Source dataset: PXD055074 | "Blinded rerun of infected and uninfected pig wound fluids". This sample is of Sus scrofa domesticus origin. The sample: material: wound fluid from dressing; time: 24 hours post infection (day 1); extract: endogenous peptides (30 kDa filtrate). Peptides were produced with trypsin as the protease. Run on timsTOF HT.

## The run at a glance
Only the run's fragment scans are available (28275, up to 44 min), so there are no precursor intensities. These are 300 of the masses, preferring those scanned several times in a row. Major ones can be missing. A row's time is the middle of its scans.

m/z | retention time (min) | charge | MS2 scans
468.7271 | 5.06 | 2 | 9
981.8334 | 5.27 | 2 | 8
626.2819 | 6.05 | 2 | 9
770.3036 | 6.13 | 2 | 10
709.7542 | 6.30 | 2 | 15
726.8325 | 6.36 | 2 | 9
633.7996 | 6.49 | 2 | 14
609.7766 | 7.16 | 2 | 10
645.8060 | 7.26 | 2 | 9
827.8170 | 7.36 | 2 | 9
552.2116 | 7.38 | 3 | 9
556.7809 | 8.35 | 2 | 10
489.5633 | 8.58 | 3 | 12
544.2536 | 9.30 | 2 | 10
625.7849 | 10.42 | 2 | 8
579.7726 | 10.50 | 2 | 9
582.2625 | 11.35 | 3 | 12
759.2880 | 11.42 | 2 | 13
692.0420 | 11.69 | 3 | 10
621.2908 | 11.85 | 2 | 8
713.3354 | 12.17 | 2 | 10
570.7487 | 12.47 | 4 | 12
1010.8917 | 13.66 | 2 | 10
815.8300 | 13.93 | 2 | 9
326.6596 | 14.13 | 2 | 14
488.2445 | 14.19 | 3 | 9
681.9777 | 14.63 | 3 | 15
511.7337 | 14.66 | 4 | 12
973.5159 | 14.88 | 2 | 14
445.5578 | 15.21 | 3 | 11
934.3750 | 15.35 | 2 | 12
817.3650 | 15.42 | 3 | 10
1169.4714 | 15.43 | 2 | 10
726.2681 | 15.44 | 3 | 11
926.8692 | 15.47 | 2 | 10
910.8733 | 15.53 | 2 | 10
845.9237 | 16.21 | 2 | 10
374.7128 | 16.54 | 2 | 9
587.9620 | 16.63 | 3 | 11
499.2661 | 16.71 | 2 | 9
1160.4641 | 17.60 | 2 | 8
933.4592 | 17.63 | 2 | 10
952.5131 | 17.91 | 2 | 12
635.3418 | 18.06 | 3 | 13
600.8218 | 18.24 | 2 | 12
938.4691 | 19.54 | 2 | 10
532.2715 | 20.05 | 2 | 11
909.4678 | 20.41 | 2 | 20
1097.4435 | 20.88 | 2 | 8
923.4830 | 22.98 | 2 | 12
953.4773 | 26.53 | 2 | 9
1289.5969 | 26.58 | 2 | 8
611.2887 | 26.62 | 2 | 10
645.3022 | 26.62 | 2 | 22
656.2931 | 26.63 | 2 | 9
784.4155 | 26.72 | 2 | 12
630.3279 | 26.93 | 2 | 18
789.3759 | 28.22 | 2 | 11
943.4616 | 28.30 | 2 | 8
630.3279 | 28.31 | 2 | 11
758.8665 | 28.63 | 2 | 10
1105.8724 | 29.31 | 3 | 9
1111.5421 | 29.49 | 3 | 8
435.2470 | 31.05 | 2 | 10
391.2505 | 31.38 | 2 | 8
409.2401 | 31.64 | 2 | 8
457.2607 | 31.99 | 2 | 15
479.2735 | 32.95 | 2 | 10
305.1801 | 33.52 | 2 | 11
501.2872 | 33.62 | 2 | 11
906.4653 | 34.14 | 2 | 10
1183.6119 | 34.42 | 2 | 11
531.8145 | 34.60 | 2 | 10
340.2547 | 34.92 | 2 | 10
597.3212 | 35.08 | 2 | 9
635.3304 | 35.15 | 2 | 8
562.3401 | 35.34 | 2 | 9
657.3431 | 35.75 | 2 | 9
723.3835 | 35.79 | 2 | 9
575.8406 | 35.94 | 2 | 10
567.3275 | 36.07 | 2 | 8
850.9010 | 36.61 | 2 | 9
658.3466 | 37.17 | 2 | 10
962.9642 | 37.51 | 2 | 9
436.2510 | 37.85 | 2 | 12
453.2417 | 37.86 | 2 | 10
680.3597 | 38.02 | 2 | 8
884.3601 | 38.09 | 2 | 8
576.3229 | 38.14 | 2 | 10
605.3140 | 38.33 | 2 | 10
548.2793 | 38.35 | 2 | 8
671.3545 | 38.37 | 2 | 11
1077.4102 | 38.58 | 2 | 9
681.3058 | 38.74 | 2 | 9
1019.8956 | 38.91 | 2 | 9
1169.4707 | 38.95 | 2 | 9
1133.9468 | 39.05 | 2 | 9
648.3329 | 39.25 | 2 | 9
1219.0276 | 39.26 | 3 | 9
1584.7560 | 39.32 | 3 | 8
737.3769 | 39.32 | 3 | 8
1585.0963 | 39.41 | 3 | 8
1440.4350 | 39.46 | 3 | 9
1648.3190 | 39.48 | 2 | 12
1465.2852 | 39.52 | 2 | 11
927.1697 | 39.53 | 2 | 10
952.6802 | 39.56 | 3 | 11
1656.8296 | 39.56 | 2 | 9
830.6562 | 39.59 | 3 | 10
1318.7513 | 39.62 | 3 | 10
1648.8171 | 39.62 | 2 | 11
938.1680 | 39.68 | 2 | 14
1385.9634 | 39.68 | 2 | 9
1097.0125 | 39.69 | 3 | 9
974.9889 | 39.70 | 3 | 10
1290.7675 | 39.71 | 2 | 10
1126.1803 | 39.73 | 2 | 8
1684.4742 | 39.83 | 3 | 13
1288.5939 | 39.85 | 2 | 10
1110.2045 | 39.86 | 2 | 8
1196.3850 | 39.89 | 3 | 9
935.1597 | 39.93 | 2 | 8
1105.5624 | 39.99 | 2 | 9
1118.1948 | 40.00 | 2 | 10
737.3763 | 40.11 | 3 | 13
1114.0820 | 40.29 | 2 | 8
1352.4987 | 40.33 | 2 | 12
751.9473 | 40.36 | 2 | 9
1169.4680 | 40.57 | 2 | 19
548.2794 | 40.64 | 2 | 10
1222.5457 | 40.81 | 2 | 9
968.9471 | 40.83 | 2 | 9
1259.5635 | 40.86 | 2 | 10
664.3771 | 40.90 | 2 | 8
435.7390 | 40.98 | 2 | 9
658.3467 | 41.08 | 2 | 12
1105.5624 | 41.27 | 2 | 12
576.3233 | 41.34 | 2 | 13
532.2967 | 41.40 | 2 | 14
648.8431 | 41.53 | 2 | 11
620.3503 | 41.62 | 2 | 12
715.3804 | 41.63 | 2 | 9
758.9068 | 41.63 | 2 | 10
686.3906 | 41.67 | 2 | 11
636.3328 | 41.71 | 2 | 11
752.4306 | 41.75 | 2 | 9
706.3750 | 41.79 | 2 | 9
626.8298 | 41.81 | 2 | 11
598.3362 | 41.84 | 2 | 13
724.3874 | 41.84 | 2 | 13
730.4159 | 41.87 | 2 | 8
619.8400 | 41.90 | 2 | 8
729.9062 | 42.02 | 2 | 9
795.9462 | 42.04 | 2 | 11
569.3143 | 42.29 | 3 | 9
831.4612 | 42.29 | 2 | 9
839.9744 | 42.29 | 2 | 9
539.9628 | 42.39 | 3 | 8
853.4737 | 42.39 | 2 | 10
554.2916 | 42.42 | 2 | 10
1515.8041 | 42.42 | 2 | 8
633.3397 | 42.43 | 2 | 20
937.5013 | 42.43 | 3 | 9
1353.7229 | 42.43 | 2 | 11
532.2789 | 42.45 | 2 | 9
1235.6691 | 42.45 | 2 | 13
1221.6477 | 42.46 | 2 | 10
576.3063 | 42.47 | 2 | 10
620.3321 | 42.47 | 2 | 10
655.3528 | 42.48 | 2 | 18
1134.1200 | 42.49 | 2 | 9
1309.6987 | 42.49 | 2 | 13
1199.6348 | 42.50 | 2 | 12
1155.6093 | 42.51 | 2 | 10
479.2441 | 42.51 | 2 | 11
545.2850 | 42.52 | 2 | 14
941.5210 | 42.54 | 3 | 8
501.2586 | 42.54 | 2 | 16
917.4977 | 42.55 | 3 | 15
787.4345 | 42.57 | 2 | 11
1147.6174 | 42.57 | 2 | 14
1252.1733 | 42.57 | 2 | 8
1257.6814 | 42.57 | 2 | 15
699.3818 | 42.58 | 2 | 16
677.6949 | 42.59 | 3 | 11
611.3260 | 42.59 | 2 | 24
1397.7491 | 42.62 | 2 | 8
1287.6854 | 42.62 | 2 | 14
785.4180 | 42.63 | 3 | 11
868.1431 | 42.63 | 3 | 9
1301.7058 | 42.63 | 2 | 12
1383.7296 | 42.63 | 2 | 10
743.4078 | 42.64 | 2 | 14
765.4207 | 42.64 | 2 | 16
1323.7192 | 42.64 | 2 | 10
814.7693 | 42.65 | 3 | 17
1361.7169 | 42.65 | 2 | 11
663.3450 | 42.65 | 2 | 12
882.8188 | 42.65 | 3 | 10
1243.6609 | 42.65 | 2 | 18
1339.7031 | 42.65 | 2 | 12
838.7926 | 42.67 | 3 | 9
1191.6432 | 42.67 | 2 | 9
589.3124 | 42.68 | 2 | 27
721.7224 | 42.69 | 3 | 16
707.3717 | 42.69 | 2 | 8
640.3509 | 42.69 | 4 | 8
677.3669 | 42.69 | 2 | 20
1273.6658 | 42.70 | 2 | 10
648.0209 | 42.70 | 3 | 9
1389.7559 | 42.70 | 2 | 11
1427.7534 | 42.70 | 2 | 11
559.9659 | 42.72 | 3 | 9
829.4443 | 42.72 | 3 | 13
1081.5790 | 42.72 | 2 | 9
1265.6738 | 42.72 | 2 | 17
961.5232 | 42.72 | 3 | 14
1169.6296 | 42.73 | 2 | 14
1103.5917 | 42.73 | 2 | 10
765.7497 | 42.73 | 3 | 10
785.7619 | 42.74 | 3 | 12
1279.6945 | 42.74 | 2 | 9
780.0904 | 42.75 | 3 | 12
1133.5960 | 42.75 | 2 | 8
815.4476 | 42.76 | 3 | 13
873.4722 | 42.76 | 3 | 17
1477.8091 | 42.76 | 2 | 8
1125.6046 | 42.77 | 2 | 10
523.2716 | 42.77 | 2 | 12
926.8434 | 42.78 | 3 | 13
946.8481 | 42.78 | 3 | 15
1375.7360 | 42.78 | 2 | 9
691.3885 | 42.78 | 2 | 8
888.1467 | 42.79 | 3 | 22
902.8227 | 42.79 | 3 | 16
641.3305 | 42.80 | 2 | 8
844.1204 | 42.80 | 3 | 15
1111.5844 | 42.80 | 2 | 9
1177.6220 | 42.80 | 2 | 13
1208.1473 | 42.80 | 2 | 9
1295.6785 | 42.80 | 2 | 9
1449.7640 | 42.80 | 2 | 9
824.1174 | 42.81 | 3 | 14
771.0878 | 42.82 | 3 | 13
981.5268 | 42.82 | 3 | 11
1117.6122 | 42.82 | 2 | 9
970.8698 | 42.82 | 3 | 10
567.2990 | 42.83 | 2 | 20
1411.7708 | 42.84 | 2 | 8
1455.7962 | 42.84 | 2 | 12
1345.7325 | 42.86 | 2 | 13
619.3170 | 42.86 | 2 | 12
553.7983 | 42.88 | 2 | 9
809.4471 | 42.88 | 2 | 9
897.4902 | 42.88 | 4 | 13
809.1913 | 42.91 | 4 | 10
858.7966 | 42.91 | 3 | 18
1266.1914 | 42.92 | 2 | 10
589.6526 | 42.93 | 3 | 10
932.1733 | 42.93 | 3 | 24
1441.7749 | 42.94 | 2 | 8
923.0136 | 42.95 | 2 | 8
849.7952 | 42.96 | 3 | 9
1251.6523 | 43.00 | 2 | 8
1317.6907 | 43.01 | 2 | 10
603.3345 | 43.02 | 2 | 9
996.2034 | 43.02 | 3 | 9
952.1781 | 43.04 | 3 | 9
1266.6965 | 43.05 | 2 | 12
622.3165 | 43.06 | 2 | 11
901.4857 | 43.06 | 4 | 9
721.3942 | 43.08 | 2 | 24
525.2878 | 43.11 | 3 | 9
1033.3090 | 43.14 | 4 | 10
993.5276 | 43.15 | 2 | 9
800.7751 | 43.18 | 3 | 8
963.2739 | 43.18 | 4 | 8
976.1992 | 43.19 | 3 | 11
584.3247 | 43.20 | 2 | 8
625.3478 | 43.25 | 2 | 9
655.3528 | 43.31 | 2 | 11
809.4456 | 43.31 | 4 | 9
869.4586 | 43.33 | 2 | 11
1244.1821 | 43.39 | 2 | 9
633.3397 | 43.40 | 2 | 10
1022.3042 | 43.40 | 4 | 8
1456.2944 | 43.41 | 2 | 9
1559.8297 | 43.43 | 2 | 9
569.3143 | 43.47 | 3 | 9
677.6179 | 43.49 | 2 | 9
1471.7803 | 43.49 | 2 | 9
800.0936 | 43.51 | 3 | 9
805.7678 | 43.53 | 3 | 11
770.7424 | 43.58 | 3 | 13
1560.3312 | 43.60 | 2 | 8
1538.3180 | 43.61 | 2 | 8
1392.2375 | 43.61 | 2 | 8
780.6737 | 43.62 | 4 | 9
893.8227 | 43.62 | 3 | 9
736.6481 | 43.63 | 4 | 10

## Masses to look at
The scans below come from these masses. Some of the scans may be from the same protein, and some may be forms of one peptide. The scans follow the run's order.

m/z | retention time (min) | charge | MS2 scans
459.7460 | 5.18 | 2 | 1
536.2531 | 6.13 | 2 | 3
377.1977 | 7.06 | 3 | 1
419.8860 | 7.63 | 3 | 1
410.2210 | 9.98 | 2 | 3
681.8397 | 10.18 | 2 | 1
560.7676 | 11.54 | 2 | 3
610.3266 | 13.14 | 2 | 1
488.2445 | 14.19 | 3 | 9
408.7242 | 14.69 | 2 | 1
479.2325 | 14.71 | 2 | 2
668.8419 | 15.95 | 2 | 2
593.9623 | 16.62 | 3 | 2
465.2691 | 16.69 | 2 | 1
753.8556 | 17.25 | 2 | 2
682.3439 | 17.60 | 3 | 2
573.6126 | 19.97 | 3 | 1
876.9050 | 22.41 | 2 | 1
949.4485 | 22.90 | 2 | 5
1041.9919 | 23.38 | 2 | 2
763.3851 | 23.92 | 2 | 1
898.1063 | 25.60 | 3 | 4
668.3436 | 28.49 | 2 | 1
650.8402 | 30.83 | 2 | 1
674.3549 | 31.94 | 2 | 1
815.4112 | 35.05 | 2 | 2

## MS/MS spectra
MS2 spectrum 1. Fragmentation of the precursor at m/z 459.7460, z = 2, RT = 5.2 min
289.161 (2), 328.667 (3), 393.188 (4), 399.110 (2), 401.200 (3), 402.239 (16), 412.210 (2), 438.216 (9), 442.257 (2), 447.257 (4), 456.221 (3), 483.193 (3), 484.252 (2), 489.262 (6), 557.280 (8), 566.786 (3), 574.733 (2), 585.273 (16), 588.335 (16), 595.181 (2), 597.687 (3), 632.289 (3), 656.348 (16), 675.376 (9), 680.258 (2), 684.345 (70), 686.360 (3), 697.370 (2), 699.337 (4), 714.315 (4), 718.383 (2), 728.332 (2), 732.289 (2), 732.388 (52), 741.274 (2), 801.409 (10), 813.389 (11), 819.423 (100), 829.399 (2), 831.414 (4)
First choice: VSGSVSPGTK
Estimated confidence: near certain, 99%
Could also be: none found
Peak identities:
| m/z | ion |
|---|---|
| 402.239 | y4 |
| 489.262 | y5 |
| 588.335 | y6 |
| 675.376 | y7 |
| 732.388 | y8 |
| 801.409 | y9-H2O |
| 819.423 | y9 |

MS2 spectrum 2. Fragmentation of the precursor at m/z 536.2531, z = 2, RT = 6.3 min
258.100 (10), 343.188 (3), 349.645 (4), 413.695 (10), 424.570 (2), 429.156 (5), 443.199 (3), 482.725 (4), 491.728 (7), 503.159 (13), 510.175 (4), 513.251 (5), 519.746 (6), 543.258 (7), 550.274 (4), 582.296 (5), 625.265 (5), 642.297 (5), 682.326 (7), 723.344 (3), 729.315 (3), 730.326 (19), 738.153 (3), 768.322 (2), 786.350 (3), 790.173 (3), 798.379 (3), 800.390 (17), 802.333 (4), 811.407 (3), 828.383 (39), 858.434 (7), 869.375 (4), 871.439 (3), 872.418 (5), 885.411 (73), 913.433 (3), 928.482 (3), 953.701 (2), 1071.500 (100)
First choice: no reliable match

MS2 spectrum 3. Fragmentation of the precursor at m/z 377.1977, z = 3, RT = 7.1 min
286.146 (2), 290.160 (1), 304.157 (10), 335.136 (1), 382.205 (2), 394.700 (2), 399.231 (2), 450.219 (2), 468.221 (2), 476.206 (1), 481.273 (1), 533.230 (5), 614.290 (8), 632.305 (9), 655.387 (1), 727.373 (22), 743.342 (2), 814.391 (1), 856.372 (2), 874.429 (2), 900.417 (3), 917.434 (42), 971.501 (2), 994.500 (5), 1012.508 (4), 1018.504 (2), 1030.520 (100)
First choice: VLERVGGDER
Estimated confidence: near certain, 99%
Could also be: none found
Peak identities:
| m/z | ion |
|---|---|
| 286.146 | y2-H2O |
| 304.157 | y2 |
| 394.700 | y7²⁺ |
| 399.231 | int LER |
| 450.219 | y8-H2O²⁺ |
| 476.206 | y4 |
| 481.273 | b4-NH3 |
| 533.230 | y5 |
| 614.290 | y6-H2O |
| 900.417 | y8-NH3 |
| 917.434 | y8 |
| 1012.508 | y9-H2O |
| 1030.520 | y9 |

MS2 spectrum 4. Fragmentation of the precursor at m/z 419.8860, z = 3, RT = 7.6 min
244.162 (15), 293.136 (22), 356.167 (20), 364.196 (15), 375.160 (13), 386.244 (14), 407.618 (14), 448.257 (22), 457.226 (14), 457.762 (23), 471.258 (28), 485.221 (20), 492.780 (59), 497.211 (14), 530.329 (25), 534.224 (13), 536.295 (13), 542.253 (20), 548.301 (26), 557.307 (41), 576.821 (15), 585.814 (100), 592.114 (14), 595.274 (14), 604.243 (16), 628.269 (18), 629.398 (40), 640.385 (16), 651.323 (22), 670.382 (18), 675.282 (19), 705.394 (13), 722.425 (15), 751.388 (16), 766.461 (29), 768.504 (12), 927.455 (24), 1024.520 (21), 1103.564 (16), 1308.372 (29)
First choice: SGEAFHVGKTPK
Estimated confidence: near certain, 99%
Could also be: none found
Peak identities:
| m/z | ion |
|---|---|
| 244.162 | y2 |
| 448.257 | y8-H2O²⁺ |
| 457.226 | b9²⁺ |
| 492.780 | y9²⁺ |
| 530.329 | y5 |
| 548.301 | y10-H2O²⁺ |
| 557.307 | y10²⁺ |
| 576.821 | y11-H2O²⁺ |
| 585.814 | y11²⁺ |
| 629.398 | y6 |
| 766.461 | y7 |

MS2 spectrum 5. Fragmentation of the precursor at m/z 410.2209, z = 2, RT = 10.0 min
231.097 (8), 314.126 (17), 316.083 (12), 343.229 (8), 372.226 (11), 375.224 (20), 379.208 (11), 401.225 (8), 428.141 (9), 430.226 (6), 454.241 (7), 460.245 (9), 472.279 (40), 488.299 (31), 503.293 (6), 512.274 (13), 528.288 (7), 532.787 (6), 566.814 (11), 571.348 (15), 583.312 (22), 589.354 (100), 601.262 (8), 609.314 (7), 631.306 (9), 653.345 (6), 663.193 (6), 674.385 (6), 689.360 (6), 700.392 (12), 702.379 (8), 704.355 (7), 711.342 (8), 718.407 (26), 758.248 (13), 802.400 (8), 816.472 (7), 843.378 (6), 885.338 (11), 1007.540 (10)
First choice: TETIKEV
Estimated confidence: near certain, 99%
Could also be: none found
Peak identities:
| m/z | ion |
|---|---|
| 231.097 | b2 |
| 375.224 | y3 |
| 401.225 | prec-H2O²⁺ |
| 472.279 | int ETIK |
| 488.299 | y4 |
| 571.348 | y5-H2O |
| 589.354 | y5 |
| 700.392 | y6-H2O |
| 702.379 | b6 |
| 718.407 | y6 |

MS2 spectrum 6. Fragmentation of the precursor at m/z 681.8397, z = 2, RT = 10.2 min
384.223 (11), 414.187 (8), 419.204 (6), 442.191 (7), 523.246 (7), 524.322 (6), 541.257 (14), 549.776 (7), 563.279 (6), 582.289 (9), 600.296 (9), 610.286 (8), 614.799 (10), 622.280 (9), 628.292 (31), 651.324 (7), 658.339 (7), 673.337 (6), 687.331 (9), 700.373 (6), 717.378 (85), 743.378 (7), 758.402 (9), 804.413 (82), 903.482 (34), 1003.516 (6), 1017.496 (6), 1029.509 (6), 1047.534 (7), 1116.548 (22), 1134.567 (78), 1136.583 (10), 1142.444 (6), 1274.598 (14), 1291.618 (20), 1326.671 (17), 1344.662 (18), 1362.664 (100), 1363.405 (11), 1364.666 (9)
First choice: EVSGSVSPGTKSEV
Estimated confidence: near certain, 99%
Could also be: none found
Peak identities:
| m/z | ion |
|---|---|
| 384.223 | int PGTK |
| 442.191 | b5-H2O |
| 541.257 | b6-H2O |
| 549.776 | b12-H2O²⁺ |
| 600.296 | int PGTKSE |
| 628.292 | b7-H2O |
| 673.337 | prec-NH3²⁺ |
| 717.378 | y7 |
| 804.413 | y8 |
| 903.482 | y9 |
| 1047.534 | y11 |
| 1116.548 | b12 |
| 1134.567 | y12 |

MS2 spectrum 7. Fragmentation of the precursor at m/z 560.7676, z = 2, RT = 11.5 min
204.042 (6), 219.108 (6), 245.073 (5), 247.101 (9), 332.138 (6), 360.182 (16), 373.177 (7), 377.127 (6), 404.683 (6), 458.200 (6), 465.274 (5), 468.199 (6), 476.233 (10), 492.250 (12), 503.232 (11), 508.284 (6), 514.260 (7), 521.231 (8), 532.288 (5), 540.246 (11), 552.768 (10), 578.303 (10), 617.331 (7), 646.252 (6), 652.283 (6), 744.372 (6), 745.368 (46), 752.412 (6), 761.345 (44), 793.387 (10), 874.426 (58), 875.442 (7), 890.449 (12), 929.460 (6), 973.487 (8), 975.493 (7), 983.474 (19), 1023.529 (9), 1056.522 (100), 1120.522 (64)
First choice: M(+15.99)VLERVGGDE
Estimated confidence: likely, 70%
Could also be: none found
Peak identities:
| m/z | ion |
|---|---|
| 245.073 | y2-H2O |
| 377.127 | y4 |
| 761.345 | y7 |
| 874.426 | y8 |
| 973.487 | b9 |

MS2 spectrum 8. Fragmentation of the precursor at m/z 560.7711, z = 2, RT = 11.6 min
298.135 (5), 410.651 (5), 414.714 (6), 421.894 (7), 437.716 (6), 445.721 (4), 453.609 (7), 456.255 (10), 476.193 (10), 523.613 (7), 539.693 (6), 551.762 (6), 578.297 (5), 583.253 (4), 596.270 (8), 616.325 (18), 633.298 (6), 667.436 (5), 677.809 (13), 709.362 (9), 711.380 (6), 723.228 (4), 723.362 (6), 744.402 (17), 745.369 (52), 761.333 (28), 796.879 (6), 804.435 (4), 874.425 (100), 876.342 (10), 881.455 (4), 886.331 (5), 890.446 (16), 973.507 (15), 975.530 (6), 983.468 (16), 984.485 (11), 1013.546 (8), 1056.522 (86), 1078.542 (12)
First choice: M(+15.99)VLERVGGDE
Estimated confidence: near certain, 98%
Could also be: none found
Peak identities:
| m/z | ion |
|---|---|
| 437.716 | y8²⁺ |
| 476.193 | y5 |
| 551.762 | prec-H2O²⁺ |
| 744.402 | b6 |
| 761.333 | y7 |
| 874.425 | y8 |
| 973.507 | y9 |

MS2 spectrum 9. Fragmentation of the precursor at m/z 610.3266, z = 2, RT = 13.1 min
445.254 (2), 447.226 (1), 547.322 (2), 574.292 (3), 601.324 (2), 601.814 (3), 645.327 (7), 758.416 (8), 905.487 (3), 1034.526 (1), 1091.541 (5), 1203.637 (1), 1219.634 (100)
First choice: KGEFLAEGGGVR
Estimated confidence: near certain, 99%
Could also be: none found
Peak identities:
| m/z | ion |
|---|---|
| 445.254 | y5 |
| 447.226 | int GEFL |
| 574.292 | y6 |
| 601.324 | prec-H2O²⁺ |
| 601.814 | prec-NH3²⁺ |
| 645.327 | y7 |
| 758.416 | y8 |
| 905.487 | y9 |
| 1034.526 | y10 |
| 1091.541 | y11 |
| 1219.634 | prec |

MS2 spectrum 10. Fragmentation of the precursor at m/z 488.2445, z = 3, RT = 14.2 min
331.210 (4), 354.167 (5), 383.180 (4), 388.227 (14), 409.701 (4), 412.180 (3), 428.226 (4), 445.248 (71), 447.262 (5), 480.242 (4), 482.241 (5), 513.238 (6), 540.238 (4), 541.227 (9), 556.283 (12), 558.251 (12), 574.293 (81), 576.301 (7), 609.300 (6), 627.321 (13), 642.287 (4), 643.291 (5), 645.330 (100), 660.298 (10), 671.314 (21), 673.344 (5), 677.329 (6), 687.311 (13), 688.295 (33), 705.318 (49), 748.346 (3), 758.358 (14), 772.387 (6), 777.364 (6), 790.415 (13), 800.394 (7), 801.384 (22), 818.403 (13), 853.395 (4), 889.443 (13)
Relative to scan 9, the neutral mass is about 243.07 Da heavier. Recurring here: that scan's y5, y6 and y7.
First choice: QDKGEFLAEGGGVR
Estimated confidence: near certain, 99%
Could also be: none found
Peak identities:
| m/z | ion |
|---|---|
| 331.210 | y3 |
| 388.227 | y4 |
| 409.701 | b7²⁺ |
| 412.180 | b4-NH3 |
| 428.226 | y5-NH3 |
| 445.248 | y5 |
| 482.241 | prec-H2O³⁺ |
| 540.238 | b5-H2O |
| 541.227 | b5-NH3 |
| 556.283 | y6-H2O |
| 558.251 | b5 |
| 574.293 | y6 |
| 627.321 | y7-H2O |
| 645.330 | y7 |
| 687.311 | b6-H2O |
| 688.295 | b6-NH3 |
| 705.318 | b6 |
| 800.394 | b7-H2O |
| 801.384 | b7-NH3 |
| 818.403 | b7 |
| 889.443 | b8 |

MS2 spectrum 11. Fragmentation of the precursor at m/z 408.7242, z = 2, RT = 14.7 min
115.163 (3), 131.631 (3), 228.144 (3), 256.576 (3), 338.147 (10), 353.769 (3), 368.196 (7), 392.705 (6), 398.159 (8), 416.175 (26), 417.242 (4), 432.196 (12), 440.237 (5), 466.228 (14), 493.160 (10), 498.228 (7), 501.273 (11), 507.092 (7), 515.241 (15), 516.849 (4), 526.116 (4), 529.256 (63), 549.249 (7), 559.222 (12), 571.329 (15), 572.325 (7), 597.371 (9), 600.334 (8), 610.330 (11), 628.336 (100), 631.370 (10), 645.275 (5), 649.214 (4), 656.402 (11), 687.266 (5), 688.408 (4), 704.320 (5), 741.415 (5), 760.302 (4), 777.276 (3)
First choice: GDKDIVIG
Estimated confidence: very likely, 90%
Could also be: none found
Peak identities:
| m/z | ion |
|---|---|
| 416.175 | b4 |
| 529.256 | b5 |
| 600.334 | a6 |
| 610.330 | b6-H2O |
| 628.336 | b6 |
| 741.415 | b7 |

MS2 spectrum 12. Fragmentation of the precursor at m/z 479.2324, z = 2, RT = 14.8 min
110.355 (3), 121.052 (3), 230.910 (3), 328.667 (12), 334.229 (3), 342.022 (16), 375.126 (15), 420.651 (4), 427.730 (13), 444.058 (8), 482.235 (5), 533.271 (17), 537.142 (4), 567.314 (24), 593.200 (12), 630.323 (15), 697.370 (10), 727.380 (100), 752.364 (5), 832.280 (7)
First choice: ETPPEWKA
Estimated confidence: likely, 75%
Could also be: none found
Peak identities:
| m/z | ion |
|---|---|
| 533.271 | y4 |
| 630.323 | y5 |
| 727.380 | y6 |

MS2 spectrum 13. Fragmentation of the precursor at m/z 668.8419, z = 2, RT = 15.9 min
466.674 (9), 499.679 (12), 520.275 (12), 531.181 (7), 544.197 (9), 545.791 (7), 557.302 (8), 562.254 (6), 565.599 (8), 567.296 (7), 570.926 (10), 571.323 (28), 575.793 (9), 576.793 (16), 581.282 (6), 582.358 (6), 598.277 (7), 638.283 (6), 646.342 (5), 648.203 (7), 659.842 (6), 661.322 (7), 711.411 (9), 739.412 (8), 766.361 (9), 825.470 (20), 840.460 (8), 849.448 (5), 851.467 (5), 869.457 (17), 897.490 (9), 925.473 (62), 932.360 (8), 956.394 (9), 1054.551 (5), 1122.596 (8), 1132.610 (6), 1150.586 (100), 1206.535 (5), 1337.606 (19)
First choice: DVSRLPAEGPQPA
Estimated confidence: likely, 70%
Could also be: none found
Peak identities:
| m/z | ion |
|---|---|
| 571.323 | b5 |
| 575.793 | b11²⁺ |
| 598.277 | y6 |
| 659.842 | prec-H2O²⁺ |
| 711.411 | a7 |
| 739.412 | b7 |
| 766.361 | y8 |
| 925.473 | b9 |
| 1122.596 | y11 |
| 1150.586 | b11 |

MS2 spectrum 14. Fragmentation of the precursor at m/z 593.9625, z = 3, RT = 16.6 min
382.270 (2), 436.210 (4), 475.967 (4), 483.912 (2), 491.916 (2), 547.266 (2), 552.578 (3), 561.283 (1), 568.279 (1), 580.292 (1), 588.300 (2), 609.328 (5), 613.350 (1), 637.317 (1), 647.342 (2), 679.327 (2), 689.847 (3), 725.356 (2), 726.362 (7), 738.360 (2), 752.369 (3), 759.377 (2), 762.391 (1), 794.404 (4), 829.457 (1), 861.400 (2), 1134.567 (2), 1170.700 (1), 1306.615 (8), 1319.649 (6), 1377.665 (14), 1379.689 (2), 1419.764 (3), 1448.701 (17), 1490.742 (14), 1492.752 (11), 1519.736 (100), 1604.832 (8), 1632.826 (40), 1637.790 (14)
First choice: AAWGKVGGQAGAHGAEALE
Estimated confidence: long shot, 30%
Could also be: none found
Peak identities:
| m/z | ion |
|---|---|
| 588.300 | prec-NH3³⁺ |
| 613.350 | b6 |
| 726.362 | y16²⁺ |
| 1319.649 | b15 |
| 1377.665 | y15-NH3 |
| 1448.701 | b16 |
| 1519.736 | b17 |
| 1604.832 | a18 |
| 1632.826 | b18 |
| 1637.790 | y17 |

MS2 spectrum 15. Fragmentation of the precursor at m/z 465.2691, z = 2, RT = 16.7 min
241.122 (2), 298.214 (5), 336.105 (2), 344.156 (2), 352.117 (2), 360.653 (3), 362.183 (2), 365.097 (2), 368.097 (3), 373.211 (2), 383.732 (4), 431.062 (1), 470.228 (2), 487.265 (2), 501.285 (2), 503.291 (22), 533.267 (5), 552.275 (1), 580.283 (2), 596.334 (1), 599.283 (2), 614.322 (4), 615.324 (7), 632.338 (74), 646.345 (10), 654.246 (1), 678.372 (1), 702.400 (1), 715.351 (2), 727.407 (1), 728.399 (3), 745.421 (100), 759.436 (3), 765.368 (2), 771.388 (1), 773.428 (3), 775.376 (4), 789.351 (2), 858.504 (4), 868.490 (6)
First choice: ALLETRQV
Estimated confidence: near certain, 98%
Could also be: none found
Peak identities:
| m/z | ion |
|---|---|
| 298.214 | b3 |
| 373.211 | y6²⁺ |
| 503.291 | y4 |
| 614.322 | y5-H2O |
| 632.338 | y5 |
| 727.407 | y6-H2O |
| 728.399 | y6-NH3 |
| 745.421 | y6 |
| 858.504 | y7 |

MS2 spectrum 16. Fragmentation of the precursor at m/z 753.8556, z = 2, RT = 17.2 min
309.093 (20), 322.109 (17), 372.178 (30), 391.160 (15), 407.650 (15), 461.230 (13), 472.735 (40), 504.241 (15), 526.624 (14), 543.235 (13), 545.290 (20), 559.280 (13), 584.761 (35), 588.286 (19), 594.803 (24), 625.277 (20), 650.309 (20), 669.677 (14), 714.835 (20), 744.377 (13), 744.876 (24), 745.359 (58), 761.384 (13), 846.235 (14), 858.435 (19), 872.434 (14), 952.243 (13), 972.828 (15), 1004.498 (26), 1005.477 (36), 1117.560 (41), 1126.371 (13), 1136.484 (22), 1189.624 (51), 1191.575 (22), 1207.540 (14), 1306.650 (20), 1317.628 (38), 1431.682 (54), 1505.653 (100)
First choice: AEVQDKGEFLAEGGG
Estimated confidence: near certain, 99%
Could also be: none found
Peak identities:
| m/z | ion |
|---|---|
| 543.235 | b5 |
| 559.280 | b10²⁺ |
| 594.803 | b11²⁺ |
| 650.309 | y7 |
| 1117.560 | b10 |
| 1207.540 | y12 |
| 1306.650 | y13 |
| 1317.628 | b12 |
| 1431.682 | b14 |

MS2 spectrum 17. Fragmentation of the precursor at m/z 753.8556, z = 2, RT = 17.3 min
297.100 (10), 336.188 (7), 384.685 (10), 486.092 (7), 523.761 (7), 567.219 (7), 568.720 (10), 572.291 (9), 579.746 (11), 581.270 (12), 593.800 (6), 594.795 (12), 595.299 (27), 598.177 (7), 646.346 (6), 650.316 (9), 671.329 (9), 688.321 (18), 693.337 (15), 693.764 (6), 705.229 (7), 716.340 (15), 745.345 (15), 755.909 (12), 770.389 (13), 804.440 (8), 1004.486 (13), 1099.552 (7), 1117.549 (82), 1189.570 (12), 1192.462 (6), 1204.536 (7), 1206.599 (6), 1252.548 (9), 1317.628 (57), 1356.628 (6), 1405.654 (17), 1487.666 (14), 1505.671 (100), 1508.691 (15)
Same precursor as scan 16 and at about the same time. The peaks in common include scan 16's b10, b11²⁺, b12 and y7.
First choice: AEVQDKGEFLAEGGG
Estimated confidence: near certain, 99%
Could also be: none found
Peak identities:
| m/z | ion |
|---|---|
| 594.795 | b11²⁺ |
| 650.316 | y7 |
| 671.329 | b6 |
| 716.340 | b14²⁺ |
| 745.345 | prec-NH3²⁺ |
| 1099.552 | b10-H2O |
| 1117.549 | b10 |
| 1317.628 | b12 |
| 1356.628 | b13-H2O |

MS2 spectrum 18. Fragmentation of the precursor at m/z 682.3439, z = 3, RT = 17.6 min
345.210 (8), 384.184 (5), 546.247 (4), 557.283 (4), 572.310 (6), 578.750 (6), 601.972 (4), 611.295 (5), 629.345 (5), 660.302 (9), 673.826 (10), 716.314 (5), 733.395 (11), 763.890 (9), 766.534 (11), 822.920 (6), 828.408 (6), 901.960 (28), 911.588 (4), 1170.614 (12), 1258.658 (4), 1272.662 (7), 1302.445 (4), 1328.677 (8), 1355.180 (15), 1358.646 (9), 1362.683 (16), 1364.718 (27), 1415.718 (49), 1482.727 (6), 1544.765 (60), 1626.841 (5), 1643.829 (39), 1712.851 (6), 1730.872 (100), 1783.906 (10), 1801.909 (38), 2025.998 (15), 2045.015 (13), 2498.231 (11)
First choice: SGVASVESASGEAFHVGKTPK
Estimated confidence: very likely, 90%
Could also be: none found
Peak identities:
| m/z | ion |
|---|---|
| 345.210 | y3 |
| 384.184 | b5-H2O |
| 629.345 | y12²⁺ |
| 763.890 | y15-H2O²⁺ |
| 1170.614 | y11 |
| 1328.677 | y13 |
| 1415.718 | y14 |
| 1544.765 | y15 |
| 1626.841 | y16-NH3 |
| 1643.829 | y16 |
| 1712.851 | y17-H2O |
| 1730.872 | y17 |
| 1783.906 | y18-H2O |
| 1801.909 | y18 |
| 2045.015 | prec |

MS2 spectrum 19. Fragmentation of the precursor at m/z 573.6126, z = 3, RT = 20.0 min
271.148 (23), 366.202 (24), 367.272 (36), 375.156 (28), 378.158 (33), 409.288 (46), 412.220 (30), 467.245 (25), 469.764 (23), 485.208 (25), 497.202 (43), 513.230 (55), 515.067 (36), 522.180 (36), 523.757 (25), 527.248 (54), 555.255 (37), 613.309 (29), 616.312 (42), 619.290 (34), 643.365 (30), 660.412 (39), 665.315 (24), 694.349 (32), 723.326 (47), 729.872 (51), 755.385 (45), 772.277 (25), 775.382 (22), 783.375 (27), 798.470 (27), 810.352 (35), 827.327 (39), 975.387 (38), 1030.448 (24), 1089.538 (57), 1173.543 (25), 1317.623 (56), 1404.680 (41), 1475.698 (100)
Relative to scan 18, the neutral mass is about 326.19 Da lighter. Moved by the same mass: scan 18's y14 to 1089.538 (y11 here), y16 to 1317.623 (y13 here), y17 to 1404.680 (y14 here), y18 to 1475.698 (y15 here).
First choice: SGVASVESASGEAFHVGK
Estimated confidence: toss-up, 50%
Could also be: none found
Peak identities:
| m/z | ion |
|---|---|
| 1089.538 | y11 |
| 1317.623 | y13 |
| 1404.680 | y14 |
| 1475.698 | y15 |

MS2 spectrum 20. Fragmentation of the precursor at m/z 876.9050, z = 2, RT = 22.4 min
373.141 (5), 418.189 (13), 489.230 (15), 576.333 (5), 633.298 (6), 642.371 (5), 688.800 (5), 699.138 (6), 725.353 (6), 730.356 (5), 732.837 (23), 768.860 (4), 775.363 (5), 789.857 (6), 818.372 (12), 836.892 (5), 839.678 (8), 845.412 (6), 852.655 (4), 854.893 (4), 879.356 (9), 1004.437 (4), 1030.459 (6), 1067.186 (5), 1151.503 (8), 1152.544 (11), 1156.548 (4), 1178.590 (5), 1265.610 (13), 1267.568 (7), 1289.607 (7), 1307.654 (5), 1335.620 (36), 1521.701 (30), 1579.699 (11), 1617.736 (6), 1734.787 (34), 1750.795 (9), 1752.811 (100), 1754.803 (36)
First choice: M(+15.99)AEVQDKGEFLAEGGGV
Estimated confidence: near certain, 99%
Could also be: none found
Peak identities:
| m/z | ion |
|---|---|
| 418.189 | y5 |
| 489.230 | y6 |
| 732.837 | b13²⁺ |
| 789.857 | b15²⁺ |
| 818.372 | b7 |
| 1004.437 | b9 |
| 1151.503 | b10 |
| 1289.607 | y13-NH3 |
| 1335.620 | b12 |
| 1521.701 | b14 |
| 1617.736 | b16-H2O |
| 1752.811 | prec |

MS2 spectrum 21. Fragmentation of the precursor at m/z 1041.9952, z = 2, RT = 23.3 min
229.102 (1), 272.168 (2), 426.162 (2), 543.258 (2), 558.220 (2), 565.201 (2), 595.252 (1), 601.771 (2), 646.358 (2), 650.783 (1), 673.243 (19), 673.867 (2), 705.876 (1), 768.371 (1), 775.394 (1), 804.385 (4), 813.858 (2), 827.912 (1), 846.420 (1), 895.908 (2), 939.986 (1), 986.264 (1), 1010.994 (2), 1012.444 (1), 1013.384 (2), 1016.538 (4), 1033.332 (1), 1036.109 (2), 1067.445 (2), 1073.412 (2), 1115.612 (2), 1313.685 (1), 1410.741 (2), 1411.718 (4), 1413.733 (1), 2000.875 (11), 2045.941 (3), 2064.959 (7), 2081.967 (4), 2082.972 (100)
First choice: NAEENDPPTVELQGGLM(+15.99)PR
Estimated confidence: toss-up, 55%
Could also be: none found
Peak identities:
| m/z | ion |
|---|---|
| 272.168 | y2 |
| 426.162 | b4-H2O |
| 558.220 | b5 |
| 673.243 | b6 |
| 705.876 | y13²⁺ |
| 1016.538 | y9 |
| 1067.445 | b10 |
| 1313.685 | y12 |
| 1410.741 | y13 |
| 2082.972 | prec |

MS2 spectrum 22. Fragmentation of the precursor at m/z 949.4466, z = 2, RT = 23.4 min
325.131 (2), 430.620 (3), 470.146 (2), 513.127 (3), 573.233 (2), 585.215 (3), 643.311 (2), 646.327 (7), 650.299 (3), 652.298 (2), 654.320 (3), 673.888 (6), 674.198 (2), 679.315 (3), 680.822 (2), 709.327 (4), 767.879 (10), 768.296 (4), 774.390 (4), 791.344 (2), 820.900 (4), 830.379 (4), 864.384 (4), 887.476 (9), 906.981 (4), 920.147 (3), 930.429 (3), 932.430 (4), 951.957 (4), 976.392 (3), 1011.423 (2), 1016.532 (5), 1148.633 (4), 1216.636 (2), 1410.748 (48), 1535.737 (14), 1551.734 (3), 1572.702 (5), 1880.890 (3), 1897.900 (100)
First choice: EENDPPTVELQGGLM(+15.99)PR
Estimated confidence: very likely, 85%
Could also be: EENDPPTVELQGGLMP(+15.99)R (long shot, 5%)
The peaks do not settle the modification site.
Peak identities, taking the likeliest candidate:
| m/z | ion |
|---|---|
| 470.146 | b4-H2O |
| 585.215 | b5 |
| 646.327 | y6 |
| 774.390 | y7 |
| 864.384 | b8-H2O |
| 887.476 | y8 |
| 1011.423 | b9 |
| 1016.532 | y9 |
| 1216.636 | y11 |
| 1410.748 | y13 |
| 1897.900 | prec |

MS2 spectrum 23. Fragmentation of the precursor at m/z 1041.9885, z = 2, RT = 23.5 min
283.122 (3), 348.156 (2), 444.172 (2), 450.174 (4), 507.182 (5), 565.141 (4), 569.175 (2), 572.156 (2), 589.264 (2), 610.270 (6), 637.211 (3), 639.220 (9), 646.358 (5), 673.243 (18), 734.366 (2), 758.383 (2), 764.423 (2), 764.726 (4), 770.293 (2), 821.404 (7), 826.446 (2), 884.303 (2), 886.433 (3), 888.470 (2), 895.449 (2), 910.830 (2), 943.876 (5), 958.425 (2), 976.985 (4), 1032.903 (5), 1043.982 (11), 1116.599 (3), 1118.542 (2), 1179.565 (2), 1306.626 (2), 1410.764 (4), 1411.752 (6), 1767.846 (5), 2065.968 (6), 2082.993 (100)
First choice: NAEENDPPTVELQGGLM(+15.99)PR
Estimated confidence: toss-up, 45%
Could also be: none found
Peak identities:
| m/z | ion |
|---|---|
| 444.172 | b4 |
| 673.243 | b6 |
| 770.293 | b7 |
| 1410.764 | y13 |

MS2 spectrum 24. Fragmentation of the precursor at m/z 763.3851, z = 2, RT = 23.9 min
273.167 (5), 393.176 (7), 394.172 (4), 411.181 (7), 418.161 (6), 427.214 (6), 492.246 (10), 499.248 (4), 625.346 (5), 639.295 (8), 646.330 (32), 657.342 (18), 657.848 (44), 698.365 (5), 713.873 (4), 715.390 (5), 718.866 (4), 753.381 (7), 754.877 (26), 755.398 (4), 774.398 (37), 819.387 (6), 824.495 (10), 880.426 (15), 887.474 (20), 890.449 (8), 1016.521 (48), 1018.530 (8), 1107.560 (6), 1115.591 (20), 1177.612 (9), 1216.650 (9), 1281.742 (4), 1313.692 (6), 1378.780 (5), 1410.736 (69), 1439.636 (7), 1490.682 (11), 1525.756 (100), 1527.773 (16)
Against scan 22, this peptide measures about 372.12 Da lighter. The peaks in common include scan 22's y6, y7, y8, y9, y11 and y13. Shifted by that mass: scan 22's b9 to 639.295 (b6 here).
First choice: DPPTVELQGGLM(+15.99)PR
Estimated confidence: very likely, 90%
Could also be: DPPTVELQGGLMP(+15.99)R (long shot, 10%)
The peaks do not settle the modification site.
Peak identities, taking the likeliest candidate:
| m/z | ion |
|---|---|
| 393.176 | b4-H2O |
| 411.181 | b4 |
| 427.214 | int PTVE |
| 492.246 | b5-H2O |
| 625.346 | y12-CH4SO²⁺ |
| 639.295 | b6 |
| 646.330 | y6 |
| 657.342 | y12²⁺ |
| 754.877 | prec-NH3²⁺ |
| 774.398 | y7 |
| 880.426 | b8 |
| 887.474 | y8 |
| 1016.521 | y9 |
| 1107.560 | b11 |
| 1115.591 | y10 |
| 1216.650 | y11 |
| 1313.692 | y12 |
| 1410.736 | y13 |
| 1525.756 | prec |

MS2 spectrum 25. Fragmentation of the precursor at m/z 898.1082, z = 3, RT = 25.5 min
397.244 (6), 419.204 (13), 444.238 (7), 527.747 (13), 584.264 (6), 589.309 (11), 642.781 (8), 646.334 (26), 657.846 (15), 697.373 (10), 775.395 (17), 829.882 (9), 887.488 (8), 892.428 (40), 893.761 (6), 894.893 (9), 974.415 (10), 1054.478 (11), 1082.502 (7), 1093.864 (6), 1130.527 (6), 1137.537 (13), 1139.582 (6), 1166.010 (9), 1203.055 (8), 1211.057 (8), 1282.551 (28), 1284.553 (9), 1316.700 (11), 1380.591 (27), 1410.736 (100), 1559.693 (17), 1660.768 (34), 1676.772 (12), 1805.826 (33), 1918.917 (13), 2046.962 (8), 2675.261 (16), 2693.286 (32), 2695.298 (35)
Compared with scan 22, the neutral mass is about 794.42 Da heavier. The peaks in common include scan 22's y6, y8 and y13. Shifted by that mass: scan 22's b9 to 1805.826 (b17 here).
First choice: LPPNTSNAEENDPPTVELQGGLM(+15.99)PR
Estimated confidence: likely, 75%
Could also be: LPPNTSNAEENDPPTVELQGGLMP(+15.99)R (long shot, 10%)
The peaks do not settle the modification site.
Peak identities, taking the likeliest candidate:
| m/z | ion |
|---|---|
| 419.204 | y3 |
| 444.238 | y8²⁺ |
| 589.309 | y5 |
| 646.334 | y6 |
| 697.373 | y13-NH3²⁺ |
| 887.488 | y8 |
| 892.428 | prec-NH3³⁺ |
| 1282.551 | b12 |
| 1410.736 | y13 |
| 1559.693 | b15-H2O |
| 1676.772 | b16 |
| 1805.826 | b17 |
| 1918.917 | b18 |
| 2046.962 | b19 |

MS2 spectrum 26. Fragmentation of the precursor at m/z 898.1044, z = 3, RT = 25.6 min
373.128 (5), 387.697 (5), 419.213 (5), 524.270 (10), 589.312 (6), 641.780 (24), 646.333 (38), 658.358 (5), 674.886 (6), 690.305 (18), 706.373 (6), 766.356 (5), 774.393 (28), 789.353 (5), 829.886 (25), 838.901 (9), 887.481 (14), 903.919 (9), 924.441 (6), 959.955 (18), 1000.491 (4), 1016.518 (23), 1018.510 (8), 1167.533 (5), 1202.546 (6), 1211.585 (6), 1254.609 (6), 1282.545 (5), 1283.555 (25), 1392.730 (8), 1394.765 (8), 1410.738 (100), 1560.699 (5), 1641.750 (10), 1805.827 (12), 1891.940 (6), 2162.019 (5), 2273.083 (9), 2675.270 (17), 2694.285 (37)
Relative to scan 22, the neutral mass is about 794.41 Da heavier. Recurring here: that scan's y6, y7, y8, y9 and y13. Moved by the same mass: that scan's b9 to 1805.827 (b17 here).
First choice: LPPNTSNAEENDPPTVELQGGLM(+15.99)PR
Estimated confidence: likely, 80%
Could also be: LPPNTSNAEENDPPTVELQGGLMP(+15.99)R (long shot, 10%)
The peaks do not settle the modification site.
Peak identities, taking the likeliest candidate:
| m/z | ion |
|---|---|
| 387.697 | y7²⁺ |
| 419.213 | y3 |
| 524.270 | int PPTVE |
| 589.312 | y5 |
| 646.333 | y6 |
| 774.393 | y7 |
| 887.481 | y8 |
| 924.441 | b9 |
| 1016.518 | y9 |
| 1167.533 | b11 |
| 1282.545 | b12 |
| 1392.730 | y13-H2O |
| 1410.738 | y13 |
| 1560.699 | b15-NH3 |
| 1805.827 | b17 |

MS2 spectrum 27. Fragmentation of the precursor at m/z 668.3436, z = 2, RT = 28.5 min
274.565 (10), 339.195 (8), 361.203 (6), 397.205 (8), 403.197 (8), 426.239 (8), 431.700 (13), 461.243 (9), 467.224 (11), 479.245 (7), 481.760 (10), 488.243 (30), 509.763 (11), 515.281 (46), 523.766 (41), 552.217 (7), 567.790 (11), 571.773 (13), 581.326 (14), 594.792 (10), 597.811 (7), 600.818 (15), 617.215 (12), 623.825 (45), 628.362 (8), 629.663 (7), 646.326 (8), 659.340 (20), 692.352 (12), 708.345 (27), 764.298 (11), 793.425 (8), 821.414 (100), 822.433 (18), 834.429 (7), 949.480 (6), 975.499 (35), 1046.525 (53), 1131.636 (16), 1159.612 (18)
First choice: AVGHLDDLPGALSA
Estimated confidence: very likely, 85%
Could also be: none found
Peak identities:
| m/z | ion |
|---|---|
| 361.203 | y4 |
| 479.245 | b10-H2O²⁺ |
| 488.243 | b10²⁺ |
| 515.281 | y6 |
| 523.766 | b11²⁺ |
| 623.825 | b13²⁺ |
| 628.362 | y7 |
| 659.340 | prec-H2O²⁺ |
| 821.414 | b8 |
| 975.499 | b10 |
| 1046.525 | b11 |
| 1159.612 | b12 |

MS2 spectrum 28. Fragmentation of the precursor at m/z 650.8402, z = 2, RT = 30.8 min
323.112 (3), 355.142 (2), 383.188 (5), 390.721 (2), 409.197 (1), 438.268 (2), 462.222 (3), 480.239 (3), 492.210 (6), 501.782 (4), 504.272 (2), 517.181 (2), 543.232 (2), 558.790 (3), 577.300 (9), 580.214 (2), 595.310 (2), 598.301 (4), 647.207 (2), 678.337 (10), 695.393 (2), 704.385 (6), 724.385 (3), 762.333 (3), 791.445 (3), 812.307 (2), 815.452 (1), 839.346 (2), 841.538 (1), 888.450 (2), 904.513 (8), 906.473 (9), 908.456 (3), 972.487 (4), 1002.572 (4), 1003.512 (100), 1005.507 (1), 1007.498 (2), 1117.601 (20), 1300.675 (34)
First choice: SPLPDITPADFK
Estimated confidence: near certain, 99%
Could also be: none found
Peak identities:
| m/z | ion |
|---|---|
| 480.239 | y4 |
| 558.790 | y10²⁺ |
| 577.300 | y5 |
| 595.310 | int PDITPA |
| 678.337 | y6 |
| 724.385 | b7 |
| 791.445 | y7 |
| 888.450 | y8-H2O |
| 906.473 | y8 |
| 1003.512 | y9 |
| 1007.498 | b10 |
| 1300.675 | prec |

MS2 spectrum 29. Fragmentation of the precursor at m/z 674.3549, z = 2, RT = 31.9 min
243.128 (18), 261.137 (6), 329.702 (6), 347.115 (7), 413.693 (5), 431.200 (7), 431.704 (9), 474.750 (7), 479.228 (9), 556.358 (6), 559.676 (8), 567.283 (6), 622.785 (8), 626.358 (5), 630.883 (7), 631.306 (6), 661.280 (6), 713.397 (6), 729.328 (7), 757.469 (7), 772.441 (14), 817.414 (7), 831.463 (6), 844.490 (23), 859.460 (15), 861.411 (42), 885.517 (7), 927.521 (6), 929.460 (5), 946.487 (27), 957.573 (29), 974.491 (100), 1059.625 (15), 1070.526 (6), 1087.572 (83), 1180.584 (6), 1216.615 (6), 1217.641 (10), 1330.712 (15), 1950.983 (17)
First choice: DSSTLSRNIIEL
Estimated confidence: near certain, 99%
Could also be: none found
Peak identities:
| m/z | ion |
|---|---|
| 431.200 | b8²⁺ |
| 479.228 | b9-NH3²⁺ |
| 757.469 | y6 |
| 844.490 | y7 |
| 861.411 | b8 |
| 957.573 | y8 |
| 974.491 | b9 |
| 1087.572 | b10 |
| 1216.615 | b11 |

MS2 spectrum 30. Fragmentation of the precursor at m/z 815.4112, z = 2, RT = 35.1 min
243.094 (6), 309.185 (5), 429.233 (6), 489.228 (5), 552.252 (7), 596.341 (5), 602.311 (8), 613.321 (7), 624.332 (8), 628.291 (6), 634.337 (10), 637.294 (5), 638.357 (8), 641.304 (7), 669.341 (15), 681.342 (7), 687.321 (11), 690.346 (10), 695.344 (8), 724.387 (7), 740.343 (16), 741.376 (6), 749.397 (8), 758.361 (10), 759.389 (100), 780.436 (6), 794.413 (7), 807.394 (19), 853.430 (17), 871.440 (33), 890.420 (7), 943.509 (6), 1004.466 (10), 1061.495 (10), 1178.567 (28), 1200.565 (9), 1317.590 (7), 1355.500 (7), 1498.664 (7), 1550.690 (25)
First choice: SVELEEALPLTTAEGA
Estimated confidence: very likely, 90%
Could also be: none found
Peak identities:
| m/z | ion |
|---|---|
| 429.233 | b4 |
| 613.321 | int PLTTAE |
| 687.321 | b6 |
| 740.343 | b7-H2O |
| 741.376 | y8-H2O |
| 758.361 | b7 |
| 759.389 | y8 |
| 853.430 | b8-H2O |
| 871.440 | b8 |
| 943.509 | y10 |

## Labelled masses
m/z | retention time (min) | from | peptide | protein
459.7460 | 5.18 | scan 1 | VSGSVSPGTK | Fibrinogen alpha chain (A0A8D0SKY3)
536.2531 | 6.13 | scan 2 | unknown | -
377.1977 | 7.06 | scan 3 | VLERVGGDER | Fibrinogen alpha chain (A0A8D0SKY3)
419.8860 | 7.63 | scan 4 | SGEAFHVGKTPK | AHSG
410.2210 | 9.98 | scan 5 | TETIKEV | Fibrinogen alpha chain (A0A8D0SKY3)
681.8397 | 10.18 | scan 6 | EVSGSVSPGTKSEV | Fibrinogen alpha chain (A0A8D0SKY3)
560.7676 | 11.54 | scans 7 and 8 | M(+15.99)VLERVGGDE | Fibrinogen alpha chain (A0A8D0SKY3)
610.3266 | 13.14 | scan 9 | KGEFLAEGGGVR | Fibrinogen alpha chain (A0A8D0SKY3)
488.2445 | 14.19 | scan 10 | QDKGEFLAEGGGVR | Fibrinogen alpha chain (A0A8D0SKY3)
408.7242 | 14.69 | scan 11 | GDKDIVIG | Fibrinogen alpha chain (A0A8D0SKY3)
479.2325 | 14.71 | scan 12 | ETPPEWKA (uncertain) | Fibrinogen alpha chain (A0A8D0SKY3), if the peptide is right
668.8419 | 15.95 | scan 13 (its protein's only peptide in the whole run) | DVSRLPAEGPQPA (uncertain) | BLVRB, if the peptide is right (rests on one peptide)
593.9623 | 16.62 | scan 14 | AAWGKVGGQAGAHGAEALE (only a guess) | HBA (or a close relative), if the peptide is right
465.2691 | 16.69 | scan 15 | ALLETRQV | Fibrinogen alpha chain (A0A8D0SKY3)
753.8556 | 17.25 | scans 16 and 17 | AEVQDKGEFLAEGGG | Fibrinogen alpha chain (A0A8D0SKY3)
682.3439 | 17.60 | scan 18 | SGVASVESASGEAFHVGKTPK | AHSG
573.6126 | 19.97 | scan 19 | SGVASVESASGEAFHVGK (uncertain) | AHSG, if the peptide is right
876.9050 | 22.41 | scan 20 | M(+15.99)AEVQDKGEFLAEGGGV | Fibrinogen alpha chain (A0A8D0SKY3)
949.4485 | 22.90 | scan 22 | EENDPPTVELQGGLM(+15.99)PR (site uncertain) | F13A1
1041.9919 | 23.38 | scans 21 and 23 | NAEENDPPTVELQGGLM(+15.99)PR (uncertain) | F13A1, if the peptide is right
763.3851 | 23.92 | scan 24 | DPPTVELQGGLM(+15.99)PR (site uncertain) | F13A1
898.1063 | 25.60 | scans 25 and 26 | LPPNTSNAEENDPPTVELQGGLM(+15.99)PR (site uncertain) | F13A1
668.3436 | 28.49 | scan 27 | AVGHLDDLPGALSA | HBA (or a close relative)
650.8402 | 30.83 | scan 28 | SPLPDITPADFK | Fibrinogen alpha chain (A0A8D0SKY3)
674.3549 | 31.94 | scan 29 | DSSTLSRNIIEL | Fibrinogen alpha chain (A0A8D0SKY3)
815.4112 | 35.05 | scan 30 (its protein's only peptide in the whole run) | SVELEEALPLTTAEGA | H1-10 (rests on one peptide)

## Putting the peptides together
- Scans 1, 3, 5, 6, 8, 9, 10, 11, 15, 16, 17, 20, 28 and 29: 13 peptides of Fibrinogen alpha chain (A0A8D0SKY3). These scans cover residues 1-18, 84-95, 210-221, 233-240, 242-252, 436-449, 459-466 and 497-503 of its 879 residues. Scans 7 and 12 may belong here too.
- Scans 4 and 18: 2 peptides of Alpha-2-HS-glycoprotein (AHSG, P29700). These scans cover residues 314-334 of its 362 residues. Scan 19 may belong here too.
- Scans 22, 24, 25 and 26: 3 peptides of Coagulation factor XIII A chain (F13A1, A0A8D0SF31). These scans cover residues 17-41 of its 774 residues. Scans 21 and 23 may belong here too.